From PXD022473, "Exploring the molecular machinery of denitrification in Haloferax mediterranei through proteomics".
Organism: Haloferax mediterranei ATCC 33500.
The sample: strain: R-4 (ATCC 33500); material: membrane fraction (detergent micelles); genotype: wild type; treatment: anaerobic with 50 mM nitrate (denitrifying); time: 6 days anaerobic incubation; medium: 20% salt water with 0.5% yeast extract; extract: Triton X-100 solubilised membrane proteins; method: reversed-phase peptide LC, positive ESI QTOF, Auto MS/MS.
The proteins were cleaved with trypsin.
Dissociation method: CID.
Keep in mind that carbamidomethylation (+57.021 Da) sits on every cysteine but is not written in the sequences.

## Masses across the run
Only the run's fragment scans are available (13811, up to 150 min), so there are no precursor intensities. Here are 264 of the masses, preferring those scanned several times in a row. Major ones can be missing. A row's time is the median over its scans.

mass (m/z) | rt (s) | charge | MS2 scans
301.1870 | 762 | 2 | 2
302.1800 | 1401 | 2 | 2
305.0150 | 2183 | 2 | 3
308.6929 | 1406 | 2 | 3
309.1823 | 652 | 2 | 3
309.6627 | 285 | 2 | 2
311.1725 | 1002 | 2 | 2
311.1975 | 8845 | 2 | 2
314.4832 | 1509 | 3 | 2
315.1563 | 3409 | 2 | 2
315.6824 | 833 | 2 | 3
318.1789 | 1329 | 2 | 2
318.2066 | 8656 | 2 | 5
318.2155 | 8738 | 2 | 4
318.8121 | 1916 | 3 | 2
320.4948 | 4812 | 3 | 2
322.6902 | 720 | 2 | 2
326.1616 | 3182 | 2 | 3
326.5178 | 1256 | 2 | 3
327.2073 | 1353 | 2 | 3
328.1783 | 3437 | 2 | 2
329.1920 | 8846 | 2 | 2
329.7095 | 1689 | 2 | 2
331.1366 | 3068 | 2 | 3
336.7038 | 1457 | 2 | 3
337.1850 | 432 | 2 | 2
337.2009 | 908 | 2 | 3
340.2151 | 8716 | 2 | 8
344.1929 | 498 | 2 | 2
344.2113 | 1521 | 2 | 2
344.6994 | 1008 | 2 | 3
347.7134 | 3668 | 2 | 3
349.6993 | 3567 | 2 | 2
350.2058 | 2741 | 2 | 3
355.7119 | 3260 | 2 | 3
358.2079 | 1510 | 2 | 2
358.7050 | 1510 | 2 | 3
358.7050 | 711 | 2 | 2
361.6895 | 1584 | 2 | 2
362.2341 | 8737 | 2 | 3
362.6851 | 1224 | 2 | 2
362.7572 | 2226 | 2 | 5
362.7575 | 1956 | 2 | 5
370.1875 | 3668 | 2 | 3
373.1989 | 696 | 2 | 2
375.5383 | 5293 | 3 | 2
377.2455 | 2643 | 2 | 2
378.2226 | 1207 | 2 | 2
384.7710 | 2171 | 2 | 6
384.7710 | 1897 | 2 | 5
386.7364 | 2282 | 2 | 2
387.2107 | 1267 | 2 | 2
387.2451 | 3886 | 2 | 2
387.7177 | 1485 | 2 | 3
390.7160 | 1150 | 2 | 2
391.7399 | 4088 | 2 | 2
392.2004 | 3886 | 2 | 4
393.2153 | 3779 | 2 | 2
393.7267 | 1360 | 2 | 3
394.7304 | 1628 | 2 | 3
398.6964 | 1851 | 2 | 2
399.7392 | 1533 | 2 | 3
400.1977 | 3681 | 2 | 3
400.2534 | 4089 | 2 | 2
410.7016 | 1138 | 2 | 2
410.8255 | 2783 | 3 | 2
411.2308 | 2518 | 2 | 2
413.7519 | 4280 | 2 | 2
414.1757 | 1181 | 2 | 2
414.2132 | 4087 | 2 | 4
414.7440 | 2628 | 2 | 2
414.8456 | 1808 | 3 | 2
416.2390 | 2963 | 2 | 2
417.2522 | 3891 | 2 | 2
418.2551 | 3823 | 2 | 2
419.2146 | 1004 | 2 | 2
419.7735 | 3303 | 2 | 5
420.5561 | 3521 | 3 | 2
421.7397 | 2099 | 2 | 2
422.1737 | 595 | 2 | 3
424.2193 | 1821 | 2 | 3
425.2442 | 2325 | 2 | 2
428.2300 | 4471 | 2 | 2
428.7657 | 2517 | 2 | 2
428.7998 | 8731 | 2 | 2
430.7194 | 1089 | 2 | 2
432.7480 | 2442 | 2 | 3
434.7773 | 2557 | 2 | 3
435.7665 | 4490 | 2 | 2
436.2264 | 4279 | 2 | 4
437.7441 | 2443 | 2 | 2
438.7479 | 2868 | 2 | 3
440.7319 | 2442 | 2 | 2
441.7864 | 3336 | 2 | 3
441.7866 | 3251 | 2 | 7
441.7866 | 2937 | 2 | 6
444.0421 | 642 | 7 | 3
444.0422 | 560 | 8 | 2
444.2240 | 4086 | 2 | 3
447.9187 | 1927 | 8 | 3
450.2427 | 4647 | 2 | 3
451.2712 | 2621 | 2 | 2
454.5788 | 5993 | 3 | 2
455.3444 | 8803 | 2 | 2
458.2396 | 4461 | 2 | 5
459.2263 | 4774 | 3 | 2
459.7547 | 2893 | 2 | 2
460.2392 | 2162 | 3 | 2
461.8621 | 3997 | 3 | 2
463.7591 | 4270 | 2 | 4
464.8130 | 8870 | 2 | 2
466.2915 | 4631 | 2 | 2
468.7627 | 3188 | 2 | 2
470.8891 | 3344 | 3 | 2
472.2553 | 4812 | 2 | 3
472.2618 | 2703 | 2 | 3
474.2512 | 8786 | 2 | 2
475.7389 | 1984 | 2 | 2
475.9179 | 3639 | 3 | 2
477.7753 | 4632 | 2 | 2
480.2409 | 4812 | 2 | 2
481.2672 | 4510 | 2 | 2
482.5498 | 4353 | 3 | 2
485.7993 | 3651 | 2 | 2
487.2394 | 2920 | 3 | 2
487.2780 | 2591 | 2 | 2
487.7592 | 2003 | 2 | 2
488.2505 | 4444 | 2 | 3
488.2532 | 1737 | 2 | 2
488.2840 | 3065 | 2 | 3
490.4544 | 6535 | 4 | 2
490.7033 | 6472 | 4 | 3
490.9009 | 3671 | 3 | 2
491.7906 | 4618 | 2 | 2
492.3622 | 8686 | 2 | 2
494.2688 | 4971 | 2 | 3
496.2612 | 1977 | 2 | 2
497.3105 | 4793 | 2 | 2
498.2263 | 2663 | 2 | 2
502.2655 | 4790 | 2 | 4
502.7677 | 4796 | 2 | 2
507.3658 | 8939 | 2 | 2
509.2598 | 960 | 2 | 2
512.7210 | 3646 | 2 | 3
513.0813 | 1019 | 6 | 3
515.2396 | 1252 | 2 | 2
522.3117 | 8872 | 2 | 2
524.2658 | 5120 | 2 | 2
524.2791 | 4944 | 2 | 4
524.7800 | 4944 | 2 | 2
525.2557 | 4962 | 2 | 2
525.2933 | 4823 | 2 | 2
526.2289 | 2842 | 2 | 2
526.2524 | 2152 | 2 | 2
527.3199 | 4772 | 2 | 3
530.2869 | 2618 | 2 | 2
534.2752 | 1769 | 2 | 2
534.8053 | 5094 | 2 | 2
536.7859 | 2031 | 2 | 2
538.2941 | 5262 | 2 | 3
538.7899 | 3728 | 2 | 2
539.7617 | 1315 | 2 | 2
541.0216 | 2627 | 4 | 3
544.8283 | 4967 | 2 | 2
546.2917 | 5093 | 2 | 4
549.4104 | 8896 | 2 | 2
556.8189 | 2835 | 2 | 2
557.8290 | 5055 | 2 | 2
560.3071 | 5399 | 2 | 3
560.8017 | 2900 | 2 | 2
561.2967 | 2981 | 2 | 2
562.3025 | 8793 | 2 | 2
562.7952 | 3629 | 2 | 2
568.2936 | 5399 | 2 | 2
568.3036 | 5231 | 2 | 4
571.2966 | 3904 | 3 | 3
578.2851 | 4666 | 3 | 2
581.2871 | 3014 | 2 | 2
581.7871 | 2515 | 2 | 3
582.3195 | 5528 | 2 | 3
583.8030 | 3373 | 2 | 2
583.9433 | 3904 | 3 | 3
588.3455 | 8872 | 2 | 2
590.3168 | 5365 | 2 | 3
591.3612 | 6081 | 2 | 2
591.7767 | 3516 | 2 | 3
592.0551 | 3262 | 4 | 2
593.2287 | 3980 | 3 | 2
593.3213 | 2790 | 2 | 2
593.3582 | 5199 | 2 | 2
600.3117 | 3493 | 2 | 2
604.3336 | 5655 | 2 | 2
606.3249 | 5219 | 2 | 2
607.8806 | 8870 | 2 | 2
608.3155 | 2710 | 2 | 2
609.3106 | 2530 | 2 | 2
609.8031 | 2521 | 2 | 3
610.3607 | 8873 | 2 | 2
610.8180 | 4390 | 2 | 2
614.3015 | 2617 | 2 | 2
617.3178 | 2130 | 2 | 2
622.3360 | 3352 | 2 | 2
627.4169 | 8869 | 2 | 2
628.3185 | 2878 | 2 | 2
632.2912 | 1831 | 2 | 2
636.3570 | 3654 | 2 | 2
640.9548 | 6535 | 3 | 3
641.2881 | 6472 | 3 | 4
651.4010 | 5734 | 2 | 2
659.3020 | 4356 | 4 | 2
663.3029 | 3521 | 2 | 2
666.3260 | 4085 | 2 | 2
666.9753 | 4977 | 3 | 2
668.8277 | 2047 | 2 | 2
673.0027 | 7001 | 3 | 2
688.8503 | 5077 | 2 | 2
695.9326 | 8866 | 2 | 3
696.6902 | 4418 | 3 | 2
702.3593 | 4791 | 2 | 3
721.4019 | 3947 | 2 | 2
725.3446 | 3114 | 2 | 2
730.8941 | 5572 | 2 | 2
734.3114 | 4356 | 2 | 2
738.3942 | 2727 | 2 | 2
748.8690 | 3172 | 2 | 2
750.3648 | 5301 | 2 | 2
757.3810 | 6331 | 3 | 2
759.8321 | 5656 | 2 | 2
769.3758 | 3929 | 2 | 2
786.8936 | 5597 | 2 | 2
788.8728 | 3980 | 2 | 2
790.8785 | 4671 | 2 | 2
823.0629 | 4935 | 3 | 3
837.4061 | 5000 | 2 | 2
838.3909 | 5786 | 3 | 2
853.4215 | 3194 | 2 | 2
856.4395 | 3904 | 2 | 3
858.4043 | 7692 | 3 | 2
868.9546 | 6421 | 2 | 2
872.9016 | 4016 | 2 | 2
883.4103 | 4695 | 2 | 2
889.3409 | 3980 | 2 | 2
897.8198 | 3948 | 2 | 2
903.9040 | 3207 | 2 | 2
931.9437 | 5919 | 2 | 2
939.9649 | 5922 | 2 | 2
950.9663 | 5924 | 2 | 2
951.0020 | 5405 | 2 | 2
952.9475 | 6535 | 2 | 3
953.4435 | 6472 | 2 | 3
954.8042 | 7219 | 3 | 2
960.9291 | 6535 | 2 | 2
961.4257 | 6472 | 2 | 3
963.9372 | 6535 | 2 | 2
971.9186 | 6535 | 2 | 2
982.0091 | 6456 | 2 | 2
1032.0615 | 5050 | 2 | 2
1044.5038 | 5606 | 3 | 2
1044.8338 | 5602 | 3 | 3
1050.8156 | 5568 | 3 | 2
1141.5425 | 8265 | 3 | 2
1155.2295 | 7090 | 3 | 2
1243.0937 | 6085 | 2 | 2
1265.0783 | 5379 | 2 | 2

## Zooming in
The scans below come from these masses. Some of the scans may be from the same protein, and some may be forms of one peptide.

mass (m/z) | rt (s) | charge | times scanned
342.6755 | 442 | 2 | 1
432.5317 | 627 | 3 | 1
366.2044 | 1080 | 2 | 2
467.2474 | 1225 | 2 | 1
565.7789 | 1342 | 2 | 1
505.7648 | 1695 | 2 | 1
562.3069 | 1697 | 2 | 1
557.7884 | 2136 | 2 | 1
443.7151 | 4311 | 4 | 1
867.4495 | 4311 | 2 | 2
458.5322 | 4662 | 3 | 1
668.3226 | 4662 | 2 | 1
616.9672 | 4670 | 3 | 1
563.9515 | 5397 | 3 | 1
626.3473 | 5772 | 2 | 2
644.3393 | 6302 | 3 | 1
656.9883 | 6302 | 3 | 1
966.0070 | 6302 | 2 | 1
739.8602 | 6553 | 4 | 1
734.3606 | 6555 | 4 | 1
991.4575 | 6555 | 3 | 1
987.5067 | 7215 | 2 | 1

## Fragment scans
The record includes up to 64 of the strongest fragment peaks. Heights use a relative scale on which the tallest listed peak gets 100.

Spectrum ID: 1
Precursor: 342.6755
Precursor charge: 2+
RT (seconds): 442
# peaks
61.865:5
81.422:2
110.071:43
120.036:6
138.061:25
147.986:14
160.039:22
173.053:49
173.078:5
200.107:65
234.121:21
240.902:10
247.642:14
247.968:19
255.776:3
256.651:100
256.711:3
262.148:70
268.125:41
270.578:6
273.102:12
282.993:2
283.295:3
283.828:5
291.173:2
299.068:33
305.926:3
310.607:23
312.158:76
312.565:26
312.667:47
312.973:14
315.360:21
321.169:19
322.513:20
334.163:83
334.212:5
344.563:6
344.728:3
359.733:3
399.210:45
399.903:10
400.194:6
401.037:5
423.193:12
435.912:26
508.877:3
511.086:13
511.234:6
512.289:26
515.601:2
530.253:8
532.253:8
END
Peptide call: no peptide assigned

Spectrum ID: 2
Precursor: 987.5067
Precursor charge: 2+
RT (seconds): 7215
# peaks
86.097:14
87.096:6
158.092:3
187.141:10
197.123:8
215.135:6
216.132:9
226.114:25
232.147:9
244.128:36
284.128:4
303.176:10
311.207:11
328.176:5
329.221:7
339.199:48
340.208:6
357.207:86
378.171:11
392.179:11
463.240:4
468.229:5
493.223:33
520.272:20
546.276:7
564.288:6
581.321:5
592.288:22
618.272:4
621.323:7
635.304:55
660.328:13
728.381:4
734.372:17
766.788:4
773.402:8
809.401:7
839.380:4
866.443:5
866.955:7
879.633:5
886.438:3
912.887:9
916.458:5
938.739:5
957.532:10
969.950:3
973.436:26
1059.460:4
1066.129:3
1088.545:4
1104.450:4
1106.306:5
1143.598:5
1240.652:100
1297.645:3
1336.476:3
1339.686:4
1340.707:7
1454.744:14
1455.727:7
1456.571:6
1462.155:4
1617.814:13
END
Peptide call: (carb)-VTIYDVPADALIEEVAGR (confidence 0.90)
From: Small ribosomal subunit protein eS19 (rps19R, I3R5X7)
Fragment annotation: immonium L/I 86.10; y1-NH3 158.09; a2 216.13; b2-H2O 226.11; b2 244.13; y3 303.18; a3 329.22; b3-H2O 339.20; b3 357.21; internal-IYD 392.18; b4 520.27; b5 635.30; y6 660.33; b6 734.37; y7 773.40; y15^2 809.40; y17^2 916.46; y9 957.53; b10 1088.55; y11 1143.60; y12 1240.65; y14 1454.74; y15 1617.81

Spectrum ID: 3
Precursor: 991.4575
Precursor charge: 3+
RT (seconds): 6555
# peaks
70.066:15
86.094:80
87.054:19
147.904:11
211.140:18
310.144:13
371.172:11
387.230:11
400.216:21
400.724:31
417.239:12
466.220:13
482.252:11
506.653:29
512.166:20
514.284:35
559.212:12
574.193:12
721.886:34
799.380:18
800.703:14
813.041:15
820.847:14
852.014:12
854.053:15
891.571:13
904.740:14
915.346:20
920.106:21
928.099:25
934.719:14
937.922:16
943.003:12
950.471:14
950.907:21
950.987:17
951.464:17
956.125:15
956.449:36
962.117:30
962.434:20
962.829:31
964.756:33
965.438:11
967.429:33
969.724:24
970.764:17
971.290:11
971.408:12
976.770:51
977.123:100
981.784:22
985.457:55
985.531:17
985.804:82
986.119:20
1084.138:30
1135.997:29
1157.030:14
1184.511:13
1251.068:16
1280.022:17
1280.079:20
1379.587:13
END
Peptide call: ITAEGTSFLDNAASDVLSDLDRPELER plus a calcium ion in place of two protons (+37.947 Da), site not determined (confidence 0.40)
From: Small ribosomal subunit protein eS19 (rps19R, I3R5X7), if the peptide is right
Fragment annotation: immonium P 70.07; immonium L/I 86.09; immonium N 87.05; y3-NH3 400.22; y3 417.24; y8^2 514.28; y17^2 950.47; prec-H2O^3 985.46; y20^2 1157.03; y22^2 1251.07

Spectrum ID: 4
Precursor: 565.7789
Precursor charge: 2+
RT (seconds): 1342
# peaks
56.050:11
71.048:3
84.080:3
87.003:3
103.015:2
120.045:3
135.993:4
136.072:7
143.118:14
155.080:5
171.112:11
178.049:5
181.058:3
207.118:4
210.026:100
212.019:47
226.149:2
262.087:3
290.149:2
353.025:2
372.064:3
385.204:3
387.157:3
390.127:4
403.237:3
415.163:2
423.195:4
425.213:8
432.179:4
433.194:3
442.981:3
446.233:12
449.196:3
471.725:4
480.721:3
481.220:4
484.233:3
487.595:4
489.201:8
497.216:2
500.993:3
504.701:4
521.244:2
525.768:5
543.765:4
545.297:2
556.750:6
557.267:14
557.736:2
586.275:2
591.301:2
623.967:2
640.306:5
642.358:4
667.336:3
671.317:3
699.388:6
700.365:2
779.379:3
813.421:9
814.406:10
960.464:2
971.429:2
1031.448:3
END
Peptide call: VAM(ox)NGPVGVDR (confidence 0.90)
From: Small ribosomal subunit protein eS19 (rps19R, I3R5X7)
Fragment annotation: a2 143.12; b2 171.11; y2 290.15; b4-NH3 415.16; b5-CH4SO 425.21; y4 446.23; y9-H2O^2 471.73; y5 545.30; prec-NH3^2 557.27; b6 586.28; y6 642.36; b7-H2O 667.34; y7 699.39; y8 813.42; y9 960.46

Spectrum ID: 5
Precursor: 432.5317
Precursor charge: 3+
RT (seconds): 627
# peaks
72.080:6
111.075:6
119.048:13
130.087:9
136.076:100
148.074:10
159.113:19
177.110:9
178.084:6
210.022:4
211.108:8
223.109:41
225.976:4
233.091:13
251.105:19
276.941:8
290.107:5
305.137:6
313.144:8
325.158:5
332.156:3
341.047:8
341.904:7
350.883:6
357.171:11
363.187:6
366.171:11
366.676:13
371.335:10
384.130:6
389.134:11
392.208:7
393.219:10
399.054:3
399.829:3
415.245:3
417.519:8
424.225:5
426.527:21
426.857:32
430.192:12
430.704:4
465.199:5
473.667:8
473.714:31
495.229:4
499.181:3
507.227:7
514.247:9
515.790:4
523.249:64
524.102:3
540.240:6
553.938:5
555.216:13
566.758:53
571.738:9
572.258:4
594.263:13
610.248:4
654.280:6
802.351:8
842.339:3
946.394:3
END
Peptide call: YSVSGAHSDTGSK (confidence 0.99)
From: Small ribosomal subunit protein eS19 (rps19R, I3R5X7)
Fragment annotation: immonium V 72.08; y1-NH3 130.09; immonium Y 136.08; a2 223.11; b2-H2O 233.09; b2 251.11; b3-H2O 332.16; y7-H2O^2 357.17; y7^2 366.17; y4 392.21; prec-H2O^3 426.53; prec-NH3^3 426.86; y9^2 430.19; y10-NH3^2 465.20; y10^2 473.71; y11-H2O^2 514.25; y11^2 523.25; y12^2 566.76; y6 594.26; y8 802.35

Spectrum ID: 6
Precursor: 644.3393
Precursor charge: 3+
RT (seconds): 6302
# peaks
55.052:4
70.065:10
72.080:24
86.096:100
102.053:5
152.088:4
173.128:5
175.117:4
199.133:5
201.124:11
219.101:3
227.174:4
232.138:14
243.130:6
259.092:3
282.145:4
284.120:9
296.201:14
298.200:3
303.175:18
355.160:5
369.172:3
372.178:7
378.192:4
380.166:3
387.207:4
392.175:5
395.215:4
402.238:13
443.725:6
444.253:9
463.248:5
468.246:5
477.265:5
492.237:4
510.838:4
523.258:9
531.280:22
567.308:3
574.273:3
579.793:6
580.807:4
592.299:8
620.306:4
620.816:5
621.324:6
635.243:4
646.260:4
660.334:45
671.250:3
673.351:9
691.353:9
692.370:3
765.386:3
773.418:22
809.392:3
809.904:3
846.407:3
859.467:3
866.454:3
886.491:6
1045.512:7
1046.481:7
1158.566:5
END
Compared with scan 2, this peptide measures about 43.00 Da lighter. Recurring here: that scan's y3, y6, y7 and y15^2. Shifted by that mass: scan 2's b2 to 201.12, b4 to 477.27, b5 to 592.30, b6 to 691.35.
Peptide call: VTIYDVPADALIEEVAGR (confidence 0.99)
From: Small ribosomal subunit protein eS19 (rps19R, I3R5X7)
Fragment annotation: immonium P 70.07; immonium V 72.08; immonium L/I 86.10; immonium E 102.05; a2 173.13; y1 175.12; b2 201.12; internal-LI 227.17; y2 232.14; internal-IE 243.13; internal-EE 259.09; internal-PAD 284.12; b3-H2O 296.20; y3 303.18; internal-PADA 355.16; y7^2 387.21; y4 402.24; b4 477.27; y5 531.28; b5-H2O 574.27; b5 592.30; y12^2 620.82; y6 660.33; b6-H2O 673.35; b6 691.35; y7 773.42; y15^2 809.39; b8 859.47; y8 886.49; b10 1045.51

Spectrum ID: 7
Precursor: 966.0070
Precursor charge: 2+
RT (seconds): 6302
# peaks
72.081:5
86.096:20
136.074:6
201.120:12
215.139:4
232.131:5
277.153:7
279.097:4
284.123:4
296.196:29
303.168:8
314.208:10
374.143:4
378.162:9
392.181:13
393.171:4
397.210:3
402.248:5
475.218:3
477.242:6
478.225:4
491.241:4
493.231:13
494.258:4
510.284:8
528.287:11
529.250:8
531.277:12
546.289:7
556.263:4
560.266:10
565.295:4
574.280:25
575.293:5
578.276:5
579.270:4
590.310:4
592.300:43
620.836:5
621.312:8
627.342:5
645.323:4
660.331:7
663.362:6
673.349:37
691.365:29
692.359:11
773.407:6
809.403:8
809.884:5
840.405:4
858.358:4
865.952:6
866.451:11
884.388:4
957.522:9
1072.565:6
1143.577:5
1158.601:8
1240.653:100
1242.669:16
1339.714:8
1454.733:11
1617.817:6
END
The same neutral mass as scan 6, at another charge and at about the same time. Shared peaks include that scan's b2, b5, b6, y4, y6, y7 and y15^2.
Peptide call: VTIYDVPADALIEEVAGR (confidence 0.99)
From: Small ribosomal subunit protein eS19 (rps19R, I3R5X7)
Fragment annotation: immonium V 72.08; immonium L/I 86.10; immonium Y 136.07; b2 201.12; internal-TI 215.14; internal-IY 277.15; internal-YD 279.10; internal-PAD 284.12; b3-H2O 296.20; b3 314.21; internal-IYD 392.18; y4 402.25; internal-YDVP 475.22; internal-TIYD 493.23; b5-H2O 574.28; b5 592.30; y12^2 620.84; y6 660.33; b6-H2O 673.35; b6 691.37; y7 773.41; y15^2 809.40; y16^2 865.95; y16^2 13C 866.45; y9 957.52; y10 1072.57; b11 1158.60; y12 1240.65; y13 1339.71; y14 1454.73; y15 1617.82

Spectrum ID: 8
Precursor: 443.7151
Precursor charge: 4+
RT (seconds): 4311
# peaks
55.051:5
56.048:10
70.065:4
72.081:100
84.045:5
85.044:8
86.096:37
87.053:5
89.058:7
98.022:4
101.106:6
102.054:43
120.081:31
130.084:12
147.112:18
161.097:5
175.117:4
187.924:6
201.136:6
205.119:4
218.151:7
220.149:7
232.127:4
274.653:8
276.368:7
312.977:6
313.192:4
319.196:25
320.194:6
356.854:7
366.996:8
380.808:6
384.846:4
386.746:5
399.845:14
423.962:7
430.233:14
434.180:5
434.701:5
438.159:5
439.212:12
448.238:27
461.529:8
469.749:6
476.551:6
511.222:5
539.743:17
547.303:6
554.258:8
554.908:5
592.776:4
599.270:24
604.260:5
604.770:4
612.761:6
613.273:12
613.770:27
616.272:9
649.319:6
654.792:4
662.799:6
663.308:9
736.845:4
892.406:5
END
Peptide call: LLQQLEEEGFVETAK with a calcium ion in place of two protons (+37.947 Da) (unlocalised) (confidence 0.40)
From: Small ribosomal subunit protein eS19 (rps19R, I3R5X7), if the peptide is right
Fragment annotation: immonium V 72.08; immonium E-H2O 84.05; immonium L/I 86.10; immonium K 101.11; immonium E 102.05; immonium F 120.08; y1-NH3 130.08; y1 147.11; y2 218.15; y3 319.20; y4-H2O 430.23; prec-H2O^4 439.21; y4 448.24; y5 547.30; b7 892.41

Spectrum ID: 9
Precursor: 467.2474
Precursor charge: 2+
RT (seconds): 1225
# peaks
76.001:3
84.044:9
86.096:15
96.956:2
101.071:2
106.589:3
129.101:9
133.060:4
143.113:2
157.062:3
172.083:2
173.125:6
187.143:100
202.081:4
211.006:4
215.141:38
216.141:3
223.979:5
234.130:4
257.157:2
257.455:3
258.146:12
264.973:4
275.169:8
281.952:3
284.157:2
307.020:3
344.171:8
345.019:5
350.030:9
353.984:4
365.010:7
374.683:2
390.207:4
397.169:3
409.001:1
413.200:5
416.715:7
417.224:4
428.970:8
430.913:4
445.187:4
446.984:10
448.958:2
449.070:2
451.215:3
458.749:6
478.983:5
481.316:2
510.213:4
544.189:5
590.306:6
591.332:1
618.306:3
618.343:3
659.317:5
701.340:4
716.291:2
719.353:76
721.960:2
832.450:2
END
Peptide call: unassigned

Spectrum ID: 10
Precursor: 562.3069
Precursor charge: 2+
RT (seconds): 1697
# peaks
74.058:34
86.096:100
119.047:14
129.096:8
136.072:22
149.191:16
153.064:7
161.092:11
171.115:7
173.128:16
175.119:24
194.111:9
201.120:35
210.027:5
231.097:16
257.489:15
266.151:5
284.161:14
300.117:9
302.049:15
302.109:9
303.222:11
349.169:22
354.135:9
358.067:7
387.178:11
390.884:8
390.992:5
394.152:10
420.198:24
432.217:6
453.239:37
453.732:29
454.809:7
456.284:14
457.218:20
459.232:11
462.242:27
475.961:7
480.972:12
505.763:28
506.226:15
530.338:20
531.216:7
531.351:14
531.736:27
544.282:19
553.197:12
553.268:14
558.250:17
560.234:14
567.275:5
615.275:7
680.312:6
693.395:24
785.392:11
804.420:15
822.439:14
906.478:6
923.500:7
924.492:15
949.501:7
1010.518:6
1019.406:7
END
Peptide call: LSTEYGGLKR (confidence 0.99)
From: Small ribosomal subunit protein eS19 (rps19R, I3R5X7)
Fragment annotation: immonium T 74.06; immonium L/I 86.10; immonium Y 136.07; a2 173.13; y1 175.12; b2 201.12; internal-TE 231.10; b3-H2O 284.16; y8-H2O^2 453.24; y8-NH3^2 453.73; y4-NH3 456.28; y8^2 462.24; y9^2 505.76; y5 530.34; y6 693.40; y7-H2O 804.42; y7 822.44; y8-NH3 906.48; y8 923.50; b9 949.50; y9 1010.52

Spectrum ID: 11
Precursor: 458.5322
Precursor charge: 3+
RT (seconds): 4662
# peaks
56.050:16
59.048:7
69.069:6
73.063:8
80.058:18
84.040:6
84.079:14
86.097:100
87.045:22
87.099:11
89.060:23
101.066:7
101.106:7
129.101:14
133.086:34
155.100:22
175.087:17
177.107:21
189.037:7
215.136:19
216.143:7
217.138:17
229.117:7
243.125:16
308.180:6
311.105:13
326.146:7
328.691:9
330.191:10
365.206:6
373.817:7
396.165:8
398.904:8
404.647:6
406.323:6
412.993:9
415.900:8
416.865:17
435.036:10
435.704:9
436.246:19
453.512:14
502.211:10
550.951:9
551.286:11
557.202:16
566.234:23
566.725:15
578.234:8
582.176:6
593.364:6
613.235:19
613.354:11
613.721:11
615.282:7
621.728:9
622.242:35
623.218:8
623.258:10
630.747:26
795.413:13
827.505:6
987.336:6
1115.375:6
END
Peptide call: no confident match

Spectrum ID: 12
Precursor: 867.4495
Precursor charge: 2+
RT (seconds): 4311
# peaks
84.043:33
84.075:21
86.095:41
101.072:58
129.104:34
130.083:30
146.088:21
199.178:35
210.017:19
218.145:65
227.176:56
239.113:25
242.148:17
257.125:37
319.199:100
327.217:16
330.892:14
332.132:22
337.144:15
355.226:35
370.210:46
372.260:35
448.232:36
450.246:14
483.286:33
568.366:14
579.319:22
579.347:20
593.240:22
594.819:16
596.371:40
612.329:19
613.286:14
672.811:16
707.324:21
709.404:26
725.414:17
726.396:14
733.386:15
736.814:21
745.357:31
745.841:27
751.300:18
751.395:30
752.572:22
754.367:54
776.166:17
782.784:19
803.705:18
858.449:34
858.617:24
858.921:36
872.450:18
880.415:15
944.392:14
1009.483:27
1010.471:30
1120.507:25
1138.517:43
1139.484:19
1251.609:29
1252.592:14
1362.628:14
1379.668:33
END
Peptide call: LLQQLEEEGFVETAK (confidence 0.99)
From: Small ribosomal subunit protein eS19 (rps19R, I3R5X7)
Fragment annotation: immonium E-H2O 84.04; immonium L/I 86.10; immonium Q 101.07; y1-H2O 129.10; a2 199.18; b2 227.18; internal-LQ 242.15; internal-QQ 257.13; y3 319.20; internal-LQQ 370.21; y4 448.23; b4 483.29; b5-NH3 579.35; b5 596.37; b6 725.41; y7-H2O 733.39; y13-H2O^2 745.36; y13-NH3^2 745.84; y7 751.40; y13^2 754.37; prec-H2O^2 858.45; y9 1009.48; y10-H2O 1120.51; y10 1138.52; y11 1251.61; y12-NH3 1362.63; y12 1379.67

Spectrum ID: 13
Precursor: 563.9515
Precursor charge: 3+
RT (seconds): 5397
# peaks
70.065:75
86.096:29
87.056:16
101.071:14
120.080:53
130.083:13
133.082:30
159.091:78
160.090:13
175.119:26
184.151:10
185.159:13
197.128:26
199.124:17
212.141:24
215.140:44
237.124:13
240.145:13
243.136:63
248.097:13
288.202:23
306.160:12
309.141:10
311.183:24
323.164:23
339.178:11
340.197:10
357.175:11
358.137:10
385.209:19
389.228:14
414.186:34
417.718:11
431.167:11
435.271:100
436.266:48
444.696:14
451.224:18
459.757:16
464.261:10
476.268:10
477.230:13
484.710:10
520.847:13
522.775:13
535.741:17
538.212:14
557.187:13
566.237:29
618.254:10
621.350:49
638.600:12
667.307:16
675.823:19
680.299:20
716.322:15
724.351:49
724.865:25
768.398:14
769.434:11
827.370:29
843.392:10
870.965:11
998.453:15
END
Peptide call: ELPPQQDNFWFIR (confidence 0.98)
From: Small ribosomal subunit protein eS19 (rps19R, I3R5X7)
Fragment annotation: immonium P 70.07; immonium L/I 86.10; immonium N 87.06; immonium Q 101.07; immonium F 120.08; immonium W 159.09; y1 175.12; a2 215.14; b2 243.14; y2 288.20; y4^2 311.18; internal-QDN 358.14; y3 435.27; y4 621.35; y10-NH3^2 667.31; y10^2 675.82; internal-PPQQDN 680.30; y11^2 724.35

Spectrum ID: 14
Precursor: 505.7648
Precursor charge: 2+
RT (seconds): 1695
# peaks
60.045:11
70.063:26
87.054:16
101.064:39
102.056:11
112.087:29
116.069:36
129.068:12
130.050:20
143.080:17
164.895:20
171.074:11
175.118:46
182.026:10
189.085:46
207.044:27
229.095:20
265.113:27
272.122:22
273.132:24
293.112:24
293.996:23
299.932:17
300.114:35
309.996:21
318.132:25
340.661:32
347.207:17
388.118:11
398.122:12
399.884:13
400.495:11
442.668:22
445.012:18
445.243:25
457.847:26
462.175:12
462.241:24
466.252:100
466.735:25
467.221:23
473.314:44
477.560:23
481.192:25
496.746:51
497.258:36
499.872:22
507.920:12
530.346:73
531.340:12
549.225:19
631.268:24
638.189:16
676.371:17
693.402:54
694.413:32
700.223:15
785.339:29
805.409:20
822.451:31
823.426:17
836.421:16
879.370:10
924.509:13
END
Relative to scan 10, this peptide measures about 113.08 Da lighter. Recurring here: that scan's y1, y5, y6 and y7. Moved by the same mass: that scan's b9 to 836.42 (b8 here).
Peptide call: STEYGGLKR (confidence 0.98)
From: Small ribosomal subunit protein eS19 (rps19R, I3R5X7)
Fragment annotation: a1 60.05; immonium E 102.06; immonium R-NH3 112.09; b2-H2O 171.07; y1 175.12; b2 189.09; b3-H2O 300.11; b3 318.13; y6^2 347.21; y4 473.31; b4 481.19; prec-NH3^2 497.26; y5 530.35; y6-NH3 676.37; y6 693.40; y7-NH3 805.41; y7 822.45; b8 836.42

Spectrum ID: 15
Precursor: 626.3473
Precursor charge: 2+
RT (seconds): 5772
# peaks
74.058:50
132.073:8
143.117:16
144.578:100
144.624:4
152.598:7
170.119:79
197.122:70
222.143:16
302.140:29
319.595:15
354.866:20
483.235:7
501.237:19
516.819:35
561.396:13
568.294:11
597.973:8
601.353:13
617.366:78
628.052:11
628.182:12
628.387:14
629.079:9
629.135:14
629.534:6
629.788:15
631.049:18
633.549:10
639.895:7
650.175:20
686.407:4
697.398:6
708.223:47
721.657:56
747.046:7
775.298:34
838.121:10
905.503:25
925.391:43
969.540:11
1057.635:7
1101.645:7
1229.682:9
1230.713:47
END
Peptide call: unidentified

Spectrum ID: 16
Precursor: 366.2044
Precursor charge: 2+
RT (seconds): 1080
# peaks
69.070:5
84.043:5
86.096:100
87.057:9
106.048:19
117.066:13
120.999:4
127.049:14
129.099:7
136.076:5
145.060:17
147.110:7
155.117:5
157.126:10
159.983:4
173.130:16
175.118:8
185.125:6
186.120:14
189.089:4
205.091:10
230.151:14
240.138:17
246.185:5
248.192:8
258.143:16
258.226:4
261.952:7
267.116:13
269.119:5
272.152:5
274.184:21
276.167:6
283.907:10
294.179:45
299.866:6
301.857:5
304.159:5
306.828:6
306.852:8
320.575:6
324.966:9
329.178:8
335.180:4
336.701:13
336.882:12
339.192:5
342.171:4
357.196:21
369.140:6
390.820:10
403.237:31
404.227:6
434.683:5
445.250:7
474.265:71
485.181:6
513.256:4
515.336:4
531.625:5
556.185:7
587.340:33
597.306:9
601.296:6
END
Peptide call: GSIAEVR (confidence 0.95)
From: DUF8173 domain-containing protein (BM92_00525, M0J7Q7)
Fragment annotation: immonium E-H2O 84.04; immonium L/I 86.10; a2 117.07; b2-H2O 127.05; b2 145.06; y1 175.12; a3 230.15; b3-H2O 240.14; b3 258.14; y2 274.18; y5^2 294.18; b4 329.18; prec-H2O^2 357.20; y3 403.24; y4 474.27; y5 587.34

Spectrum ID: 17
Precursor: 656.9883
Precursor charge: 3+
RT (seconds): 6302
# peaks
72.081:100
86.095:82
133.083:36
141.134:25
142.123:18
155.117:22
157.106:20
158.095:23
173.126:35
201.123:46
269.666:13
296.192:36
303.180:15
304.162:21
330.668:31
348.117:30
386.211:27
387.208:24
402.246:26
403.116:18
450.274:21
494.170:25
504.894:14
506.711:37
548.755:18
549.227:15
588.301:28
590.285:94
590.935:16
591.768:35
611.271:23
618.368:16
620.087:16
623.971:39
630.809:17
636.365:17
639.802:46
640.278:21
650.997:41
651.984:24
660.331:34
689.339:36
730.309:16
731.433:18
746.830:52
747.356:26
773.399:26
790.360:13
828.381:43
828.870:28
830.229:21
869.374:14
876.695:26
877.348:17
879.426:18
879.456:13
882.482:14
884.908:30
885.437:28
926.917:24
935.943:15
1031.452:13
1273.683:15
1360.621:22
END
Peptide call: VTIYDVPADALIEEVAGR plus a calcium ion in place of two protons (+37.947 Da), site not determined (confidence 0.40)
From: Small ribosomal subunit protein eS19 (rps19R, I3R5X7), if the peptide is right
Fragment annotation: immonium V 72.08; immonium L/I 86.10; y1-NH3 158.10; a2 173.13; b2 201.12; b3-H2O 296.19; y3 303.18; y6^2 330.67; y7^2 387.21; y4 402.25; y16^3 590.29; y17^3 623.97; y12^2 639.80; prec-H2O^3 651.00; y6 660.33; y13^2 689.34; y15^2 828.38; y16^2 884.91; y13-NH3 1360.62

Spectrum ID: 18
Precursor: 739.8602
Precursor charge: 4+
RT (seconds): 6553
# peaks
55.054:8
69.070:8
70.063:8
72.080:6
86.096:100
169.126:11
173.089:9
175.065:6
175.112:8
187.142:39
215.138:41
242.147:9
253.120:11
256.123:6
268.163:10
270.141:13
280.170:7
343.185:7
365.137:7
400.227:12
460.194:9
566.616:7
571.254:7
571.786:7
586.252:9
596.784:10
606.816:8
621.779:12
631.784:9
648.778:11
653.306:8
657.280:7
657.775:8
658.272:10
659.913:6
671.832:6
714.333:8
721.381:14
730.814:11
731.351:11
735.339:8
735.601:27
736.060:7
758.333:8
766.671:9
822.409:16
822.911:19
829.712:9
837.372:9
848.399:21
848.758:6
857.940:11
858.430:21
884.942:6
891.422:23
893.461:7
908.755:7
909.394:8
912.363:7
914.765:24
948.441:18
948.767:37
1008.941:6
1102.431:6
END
Peptide call: ITAEGTSFLDNAASDVLSDLDRPELER + a sodium ion in place of a proton (+21.982 Da) (site open) (confidence 0.40)
From: Small ribosomal subunit protein eS19 (rps19R, I3R5X7), if the peptide is right
Fragment annotation: immonium P 70.06; immonium V 72.08; immonium L/I 86.10; internal-TA 173.09; a2 187.14; b2 215.14; b3-H2O 268.16; y8^3 343.19; y6^2 400.23; y9^2 571.79; y12^2 721.38; prec-NH3^4 735.60; y14^2 822.41; y14^2 13C 822.91; y15^2 857.94; y16-NH3^2 884.94; y16^2 893.46; y25^3 914.77; y26^3 948.44; y26^3 13C 948.77

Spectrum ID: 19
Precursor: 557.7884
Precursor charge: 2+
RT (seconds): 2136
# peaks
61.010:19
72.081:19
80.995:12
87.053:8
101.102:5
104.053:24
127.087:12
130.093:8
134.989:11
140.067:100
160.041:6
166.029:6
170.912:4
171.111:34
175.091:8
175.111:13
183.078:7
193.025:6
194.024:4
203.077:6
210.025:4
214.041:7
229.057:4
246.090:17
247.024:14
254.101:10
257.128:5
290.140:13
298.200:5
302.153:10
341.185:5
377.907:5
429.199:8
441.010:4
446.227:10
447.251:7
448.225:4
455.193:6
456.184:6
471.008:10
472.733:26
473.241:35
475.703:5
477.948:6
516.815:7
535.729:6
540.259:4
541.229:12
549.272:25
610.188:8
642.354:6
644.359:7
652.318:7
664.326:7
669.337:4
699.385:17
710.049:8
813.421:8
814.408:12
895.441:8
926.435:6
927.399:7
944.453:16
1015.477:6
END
Against scan 4, this peptide measures about 15.98 Da lighter. Shared peaks include that scan's b2, y6, y7 and y8.
Peptide call: VAMNGPVGVDR (confidence 0.99)
From: Small ribosomal subunit protein eS19 (rps19R, I3R5X7)
Fragment annotation: immonium V 72.08; immonium M 104.05; b2 171.11; y2 290.14; b3 302.15; y7-H2O^2 341.19; b5-NH3 456.18; y9^2 472.73; prec-NH3^2 549.27; y6 642.35; b7-NH3 652.32; b7 669.34; y7 699.39; y8 813.42; y9-H2O 926.44; y9 944.45

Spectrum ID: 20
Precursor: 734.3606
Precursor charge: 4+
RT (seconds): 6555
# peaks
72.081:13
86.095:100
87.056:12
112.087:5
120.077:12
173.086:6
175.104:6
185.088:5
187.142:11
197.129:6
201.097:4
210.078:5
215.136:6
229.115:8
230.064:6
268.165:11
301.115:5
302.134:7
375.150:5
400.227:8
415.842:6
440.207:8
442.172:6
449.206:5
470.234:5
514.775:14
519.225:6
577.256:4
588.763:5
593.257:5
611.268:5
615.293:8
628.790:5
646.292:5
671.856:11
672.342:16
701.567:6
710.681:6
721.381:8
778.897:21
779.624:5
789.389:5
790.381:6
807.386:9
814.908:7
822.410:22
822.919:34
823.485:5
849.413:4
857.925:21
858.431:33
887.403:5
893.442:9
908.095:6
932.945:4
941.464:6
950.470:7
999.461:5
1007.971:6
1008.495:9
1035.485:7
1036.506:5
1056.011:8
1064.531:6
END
Peptide call: ITAEGTSFLDNAASDVLSDLDRPELER (confidence 0.90)
From: Small ribosomal subunit protein eS19 (rps19R, I3R5X7)
Fragment annotation: immonium V 72.08; immonium L/I 86.10; immonium N 87.06; immonium R-NH3 112.09; a2 187.14; b2-H2O 197.13; b2 215.14; internal-LD 229.12; b3-H2O 268.17; internal-DNA 301.12; internal-TAE 302.13; internal-EGTS 375.15; y6^2 400.23; y11^2 671.86; y12^2 721.38; y13^2 778.90; b8-H2O 789.39; b8 807.39; y14^2 822.41; y14^2 13C 822.92; y15-NH3^2 849.41; y15^2 857.93; y15^2 13C 858.43; y16^2 893.44; y17-H2O^2 941.46; y17^2 950.47; y18-NH3^2 999.46; y18^2 1007.97; b10 1035.49; y19-NH3^2 1056.01; y19^2 1064.53

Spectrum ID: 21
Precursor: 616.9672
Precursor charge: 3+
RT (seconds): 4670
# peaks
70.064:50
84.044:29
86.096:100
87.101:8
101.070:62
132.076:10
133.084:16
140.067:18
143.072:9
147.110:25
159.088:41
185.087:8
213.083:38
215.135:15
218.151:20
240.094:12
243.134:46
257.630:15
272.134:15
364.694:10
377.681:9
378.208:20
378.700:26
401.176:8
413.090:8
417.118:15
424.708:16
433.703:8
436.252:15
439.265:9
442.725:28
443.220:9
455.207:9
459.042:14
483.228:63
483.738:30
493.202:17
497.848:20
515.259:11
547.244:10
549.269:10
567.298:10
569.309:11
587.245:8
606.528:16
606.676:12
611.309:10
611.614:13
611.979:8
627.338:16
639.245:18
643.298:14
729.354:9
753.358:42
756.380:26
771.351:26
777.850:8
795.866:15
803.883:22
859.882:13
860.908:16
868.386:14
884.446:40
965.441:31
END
Peptide call: LEDRIEQPDWMAFAK (confidence 0.99)
From: Small ribosomal subunit protein eS19 (rps19R, I3R5X7)
Fragment annotation: immonium P 70.06; immonium E-H2O 84.04; immonium L/I 86.10; immonium Q 101.07; y1 147.11; immonium W 159.09; internal-PD 213.08; a2 215.14; y2 218.15; b2 243.13; b4^2 257.63; internal-DR 272.13; b6^2 378.70; internal-EDR 401.18; y4 436.25; b7^2 442.73; y8^2 483.23; y5 567.30; b5 627.34; y6 753.36; b6 756.38; y13^2 803.88; y14-NH3^2 859.88; y7 868.39; b7 884.45; y8 965.44

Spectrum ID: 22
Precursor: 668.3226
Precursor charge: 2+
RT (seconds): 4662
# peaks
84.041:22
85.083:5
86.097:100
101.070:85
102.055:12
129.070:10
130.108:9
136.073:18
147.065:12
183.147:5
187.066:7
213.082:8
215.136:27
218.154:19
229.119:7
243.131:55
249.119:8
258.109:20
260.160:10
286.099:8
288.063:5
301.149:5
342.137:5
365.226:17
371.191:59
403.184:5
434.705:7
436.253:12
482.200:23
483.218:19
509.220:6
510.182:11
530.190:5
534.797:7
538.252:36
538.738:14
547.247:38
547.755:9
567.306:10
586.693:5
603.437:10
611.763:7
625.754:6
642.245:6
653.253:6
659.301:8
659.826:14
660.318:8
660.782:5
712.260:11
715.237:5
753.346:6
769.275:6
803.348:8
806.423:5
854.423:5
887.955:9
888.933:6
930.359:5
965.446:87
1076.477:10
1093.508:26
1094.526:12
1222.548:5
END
Relative to scan 21, this peptide measures about 513.25 Da lighter. The peaks in common include scan 21's b2, y2, y4, y5 and y8. Moved by the same mass: scan 21's b7 to 371.19 (b3 here).
Peptide call: IEQPDWMAFAK (confidence 0.99)
From: Small ribosomal subunit protein eS19 (rps19R, I3R5X7)
Fragment annotation: immonium L/I 86.10; immonium Q 101.07; immonium E 102.06; a2 215.14; y2 218.15; b2 243.13; internal-EQ 258.11; b3 371.19; y7^2 434.71; y4 436.25; y9-H2O^2 538.25; y9-NH3^2 538.74; y5 567.31; y8 965.45; y9-NH3 1076.48; y9 1093.51; y10 1222.55

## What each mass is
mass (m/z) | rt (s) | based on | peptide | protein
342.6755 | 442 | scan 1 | not assigned | -
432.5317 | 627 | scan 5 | YSVSGAHSDTGSK | rps19R
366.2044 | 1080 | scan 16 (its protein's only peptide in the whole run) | GSIAEVR | DUF8173 domain-containing protein (M0J7Q7) (rests on one peptide)
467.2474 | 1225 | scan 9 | not assigned | -
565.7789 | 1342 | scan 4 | VAM(ox)NGPVGVDR | rps19R
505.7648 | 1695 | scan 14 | STEYGGLKR | rps19R
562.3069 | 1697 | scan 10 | LSTEYGGLKR | rps19R
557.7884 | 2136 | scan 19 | VAMNGPVGVDR | rps19R
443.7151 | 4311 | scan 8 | LLQQLEEEGFVETAK, carrying a calcium ion in place of two protons (+37.947 Da) at an undetermined site (only a guess) | rps19R, if the peptide is right
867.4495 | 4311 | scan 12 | LLQQLEEEGFVETAK | rps19R
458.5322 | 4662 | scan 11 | not assigned | -
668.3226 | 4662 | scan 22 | IEQPDWMAFAK | rps19R
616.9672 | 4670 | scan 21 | LEDRIEQPDWMAFAK | rps19R
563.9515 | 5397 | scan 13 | ELPPQQDNFWFIR | rps19R
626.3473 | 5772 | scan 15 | probably an ethoxylated polymer, in a series with steps of C2H4O | -
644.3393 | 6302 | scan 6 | VTIYDVPADALIEEVAGR | rps19R
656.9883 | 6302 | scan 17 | VTIYDVPADALIEEVAGR and a calcium ion in place of two protons (+37.947 Da), position not fixed by the fragments (only a guess) | rps19R, if the peptide is right
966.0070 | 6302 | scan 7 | VTIYDVPADALIEEVAGR | rps19R
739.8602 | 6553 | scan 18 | ITAEGTSFLDNAASDVLSDLDRPELER and a sodium ion in place of a proton (+21.982 Da), position not fixed by the fragments (only a guess) | rps19R, if the peptide is right
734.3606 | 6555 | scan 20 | ITAEGTSFLDNAASDVLSDLDRPELER | rps19R
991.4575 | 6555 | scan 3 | ITAEGTSFLDNAASDVLSDLDRPELER and a calcium ion in place of two protons (+37.947 Da), position not fixed by the fragments (only a guess) | rps19R, if the peptide is right
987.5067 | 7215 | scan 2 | (carb)-VTIYDVPADALIEEVAGR | rps19R

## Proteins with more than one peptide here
- Scans 2, 4, 5, 6, 7, 10, 12, 13, 14, 19, 20, 21 and 22: 10 peptides of Small ribosomal subunit protein eS19 (rps19R, I3R5X7). These scans cover residues 2-34, 40-52, 60-80, 85-97, 103-117 and 123-149 of its 151 residues. Scans 3, 8, 17 and 18 may belong here too.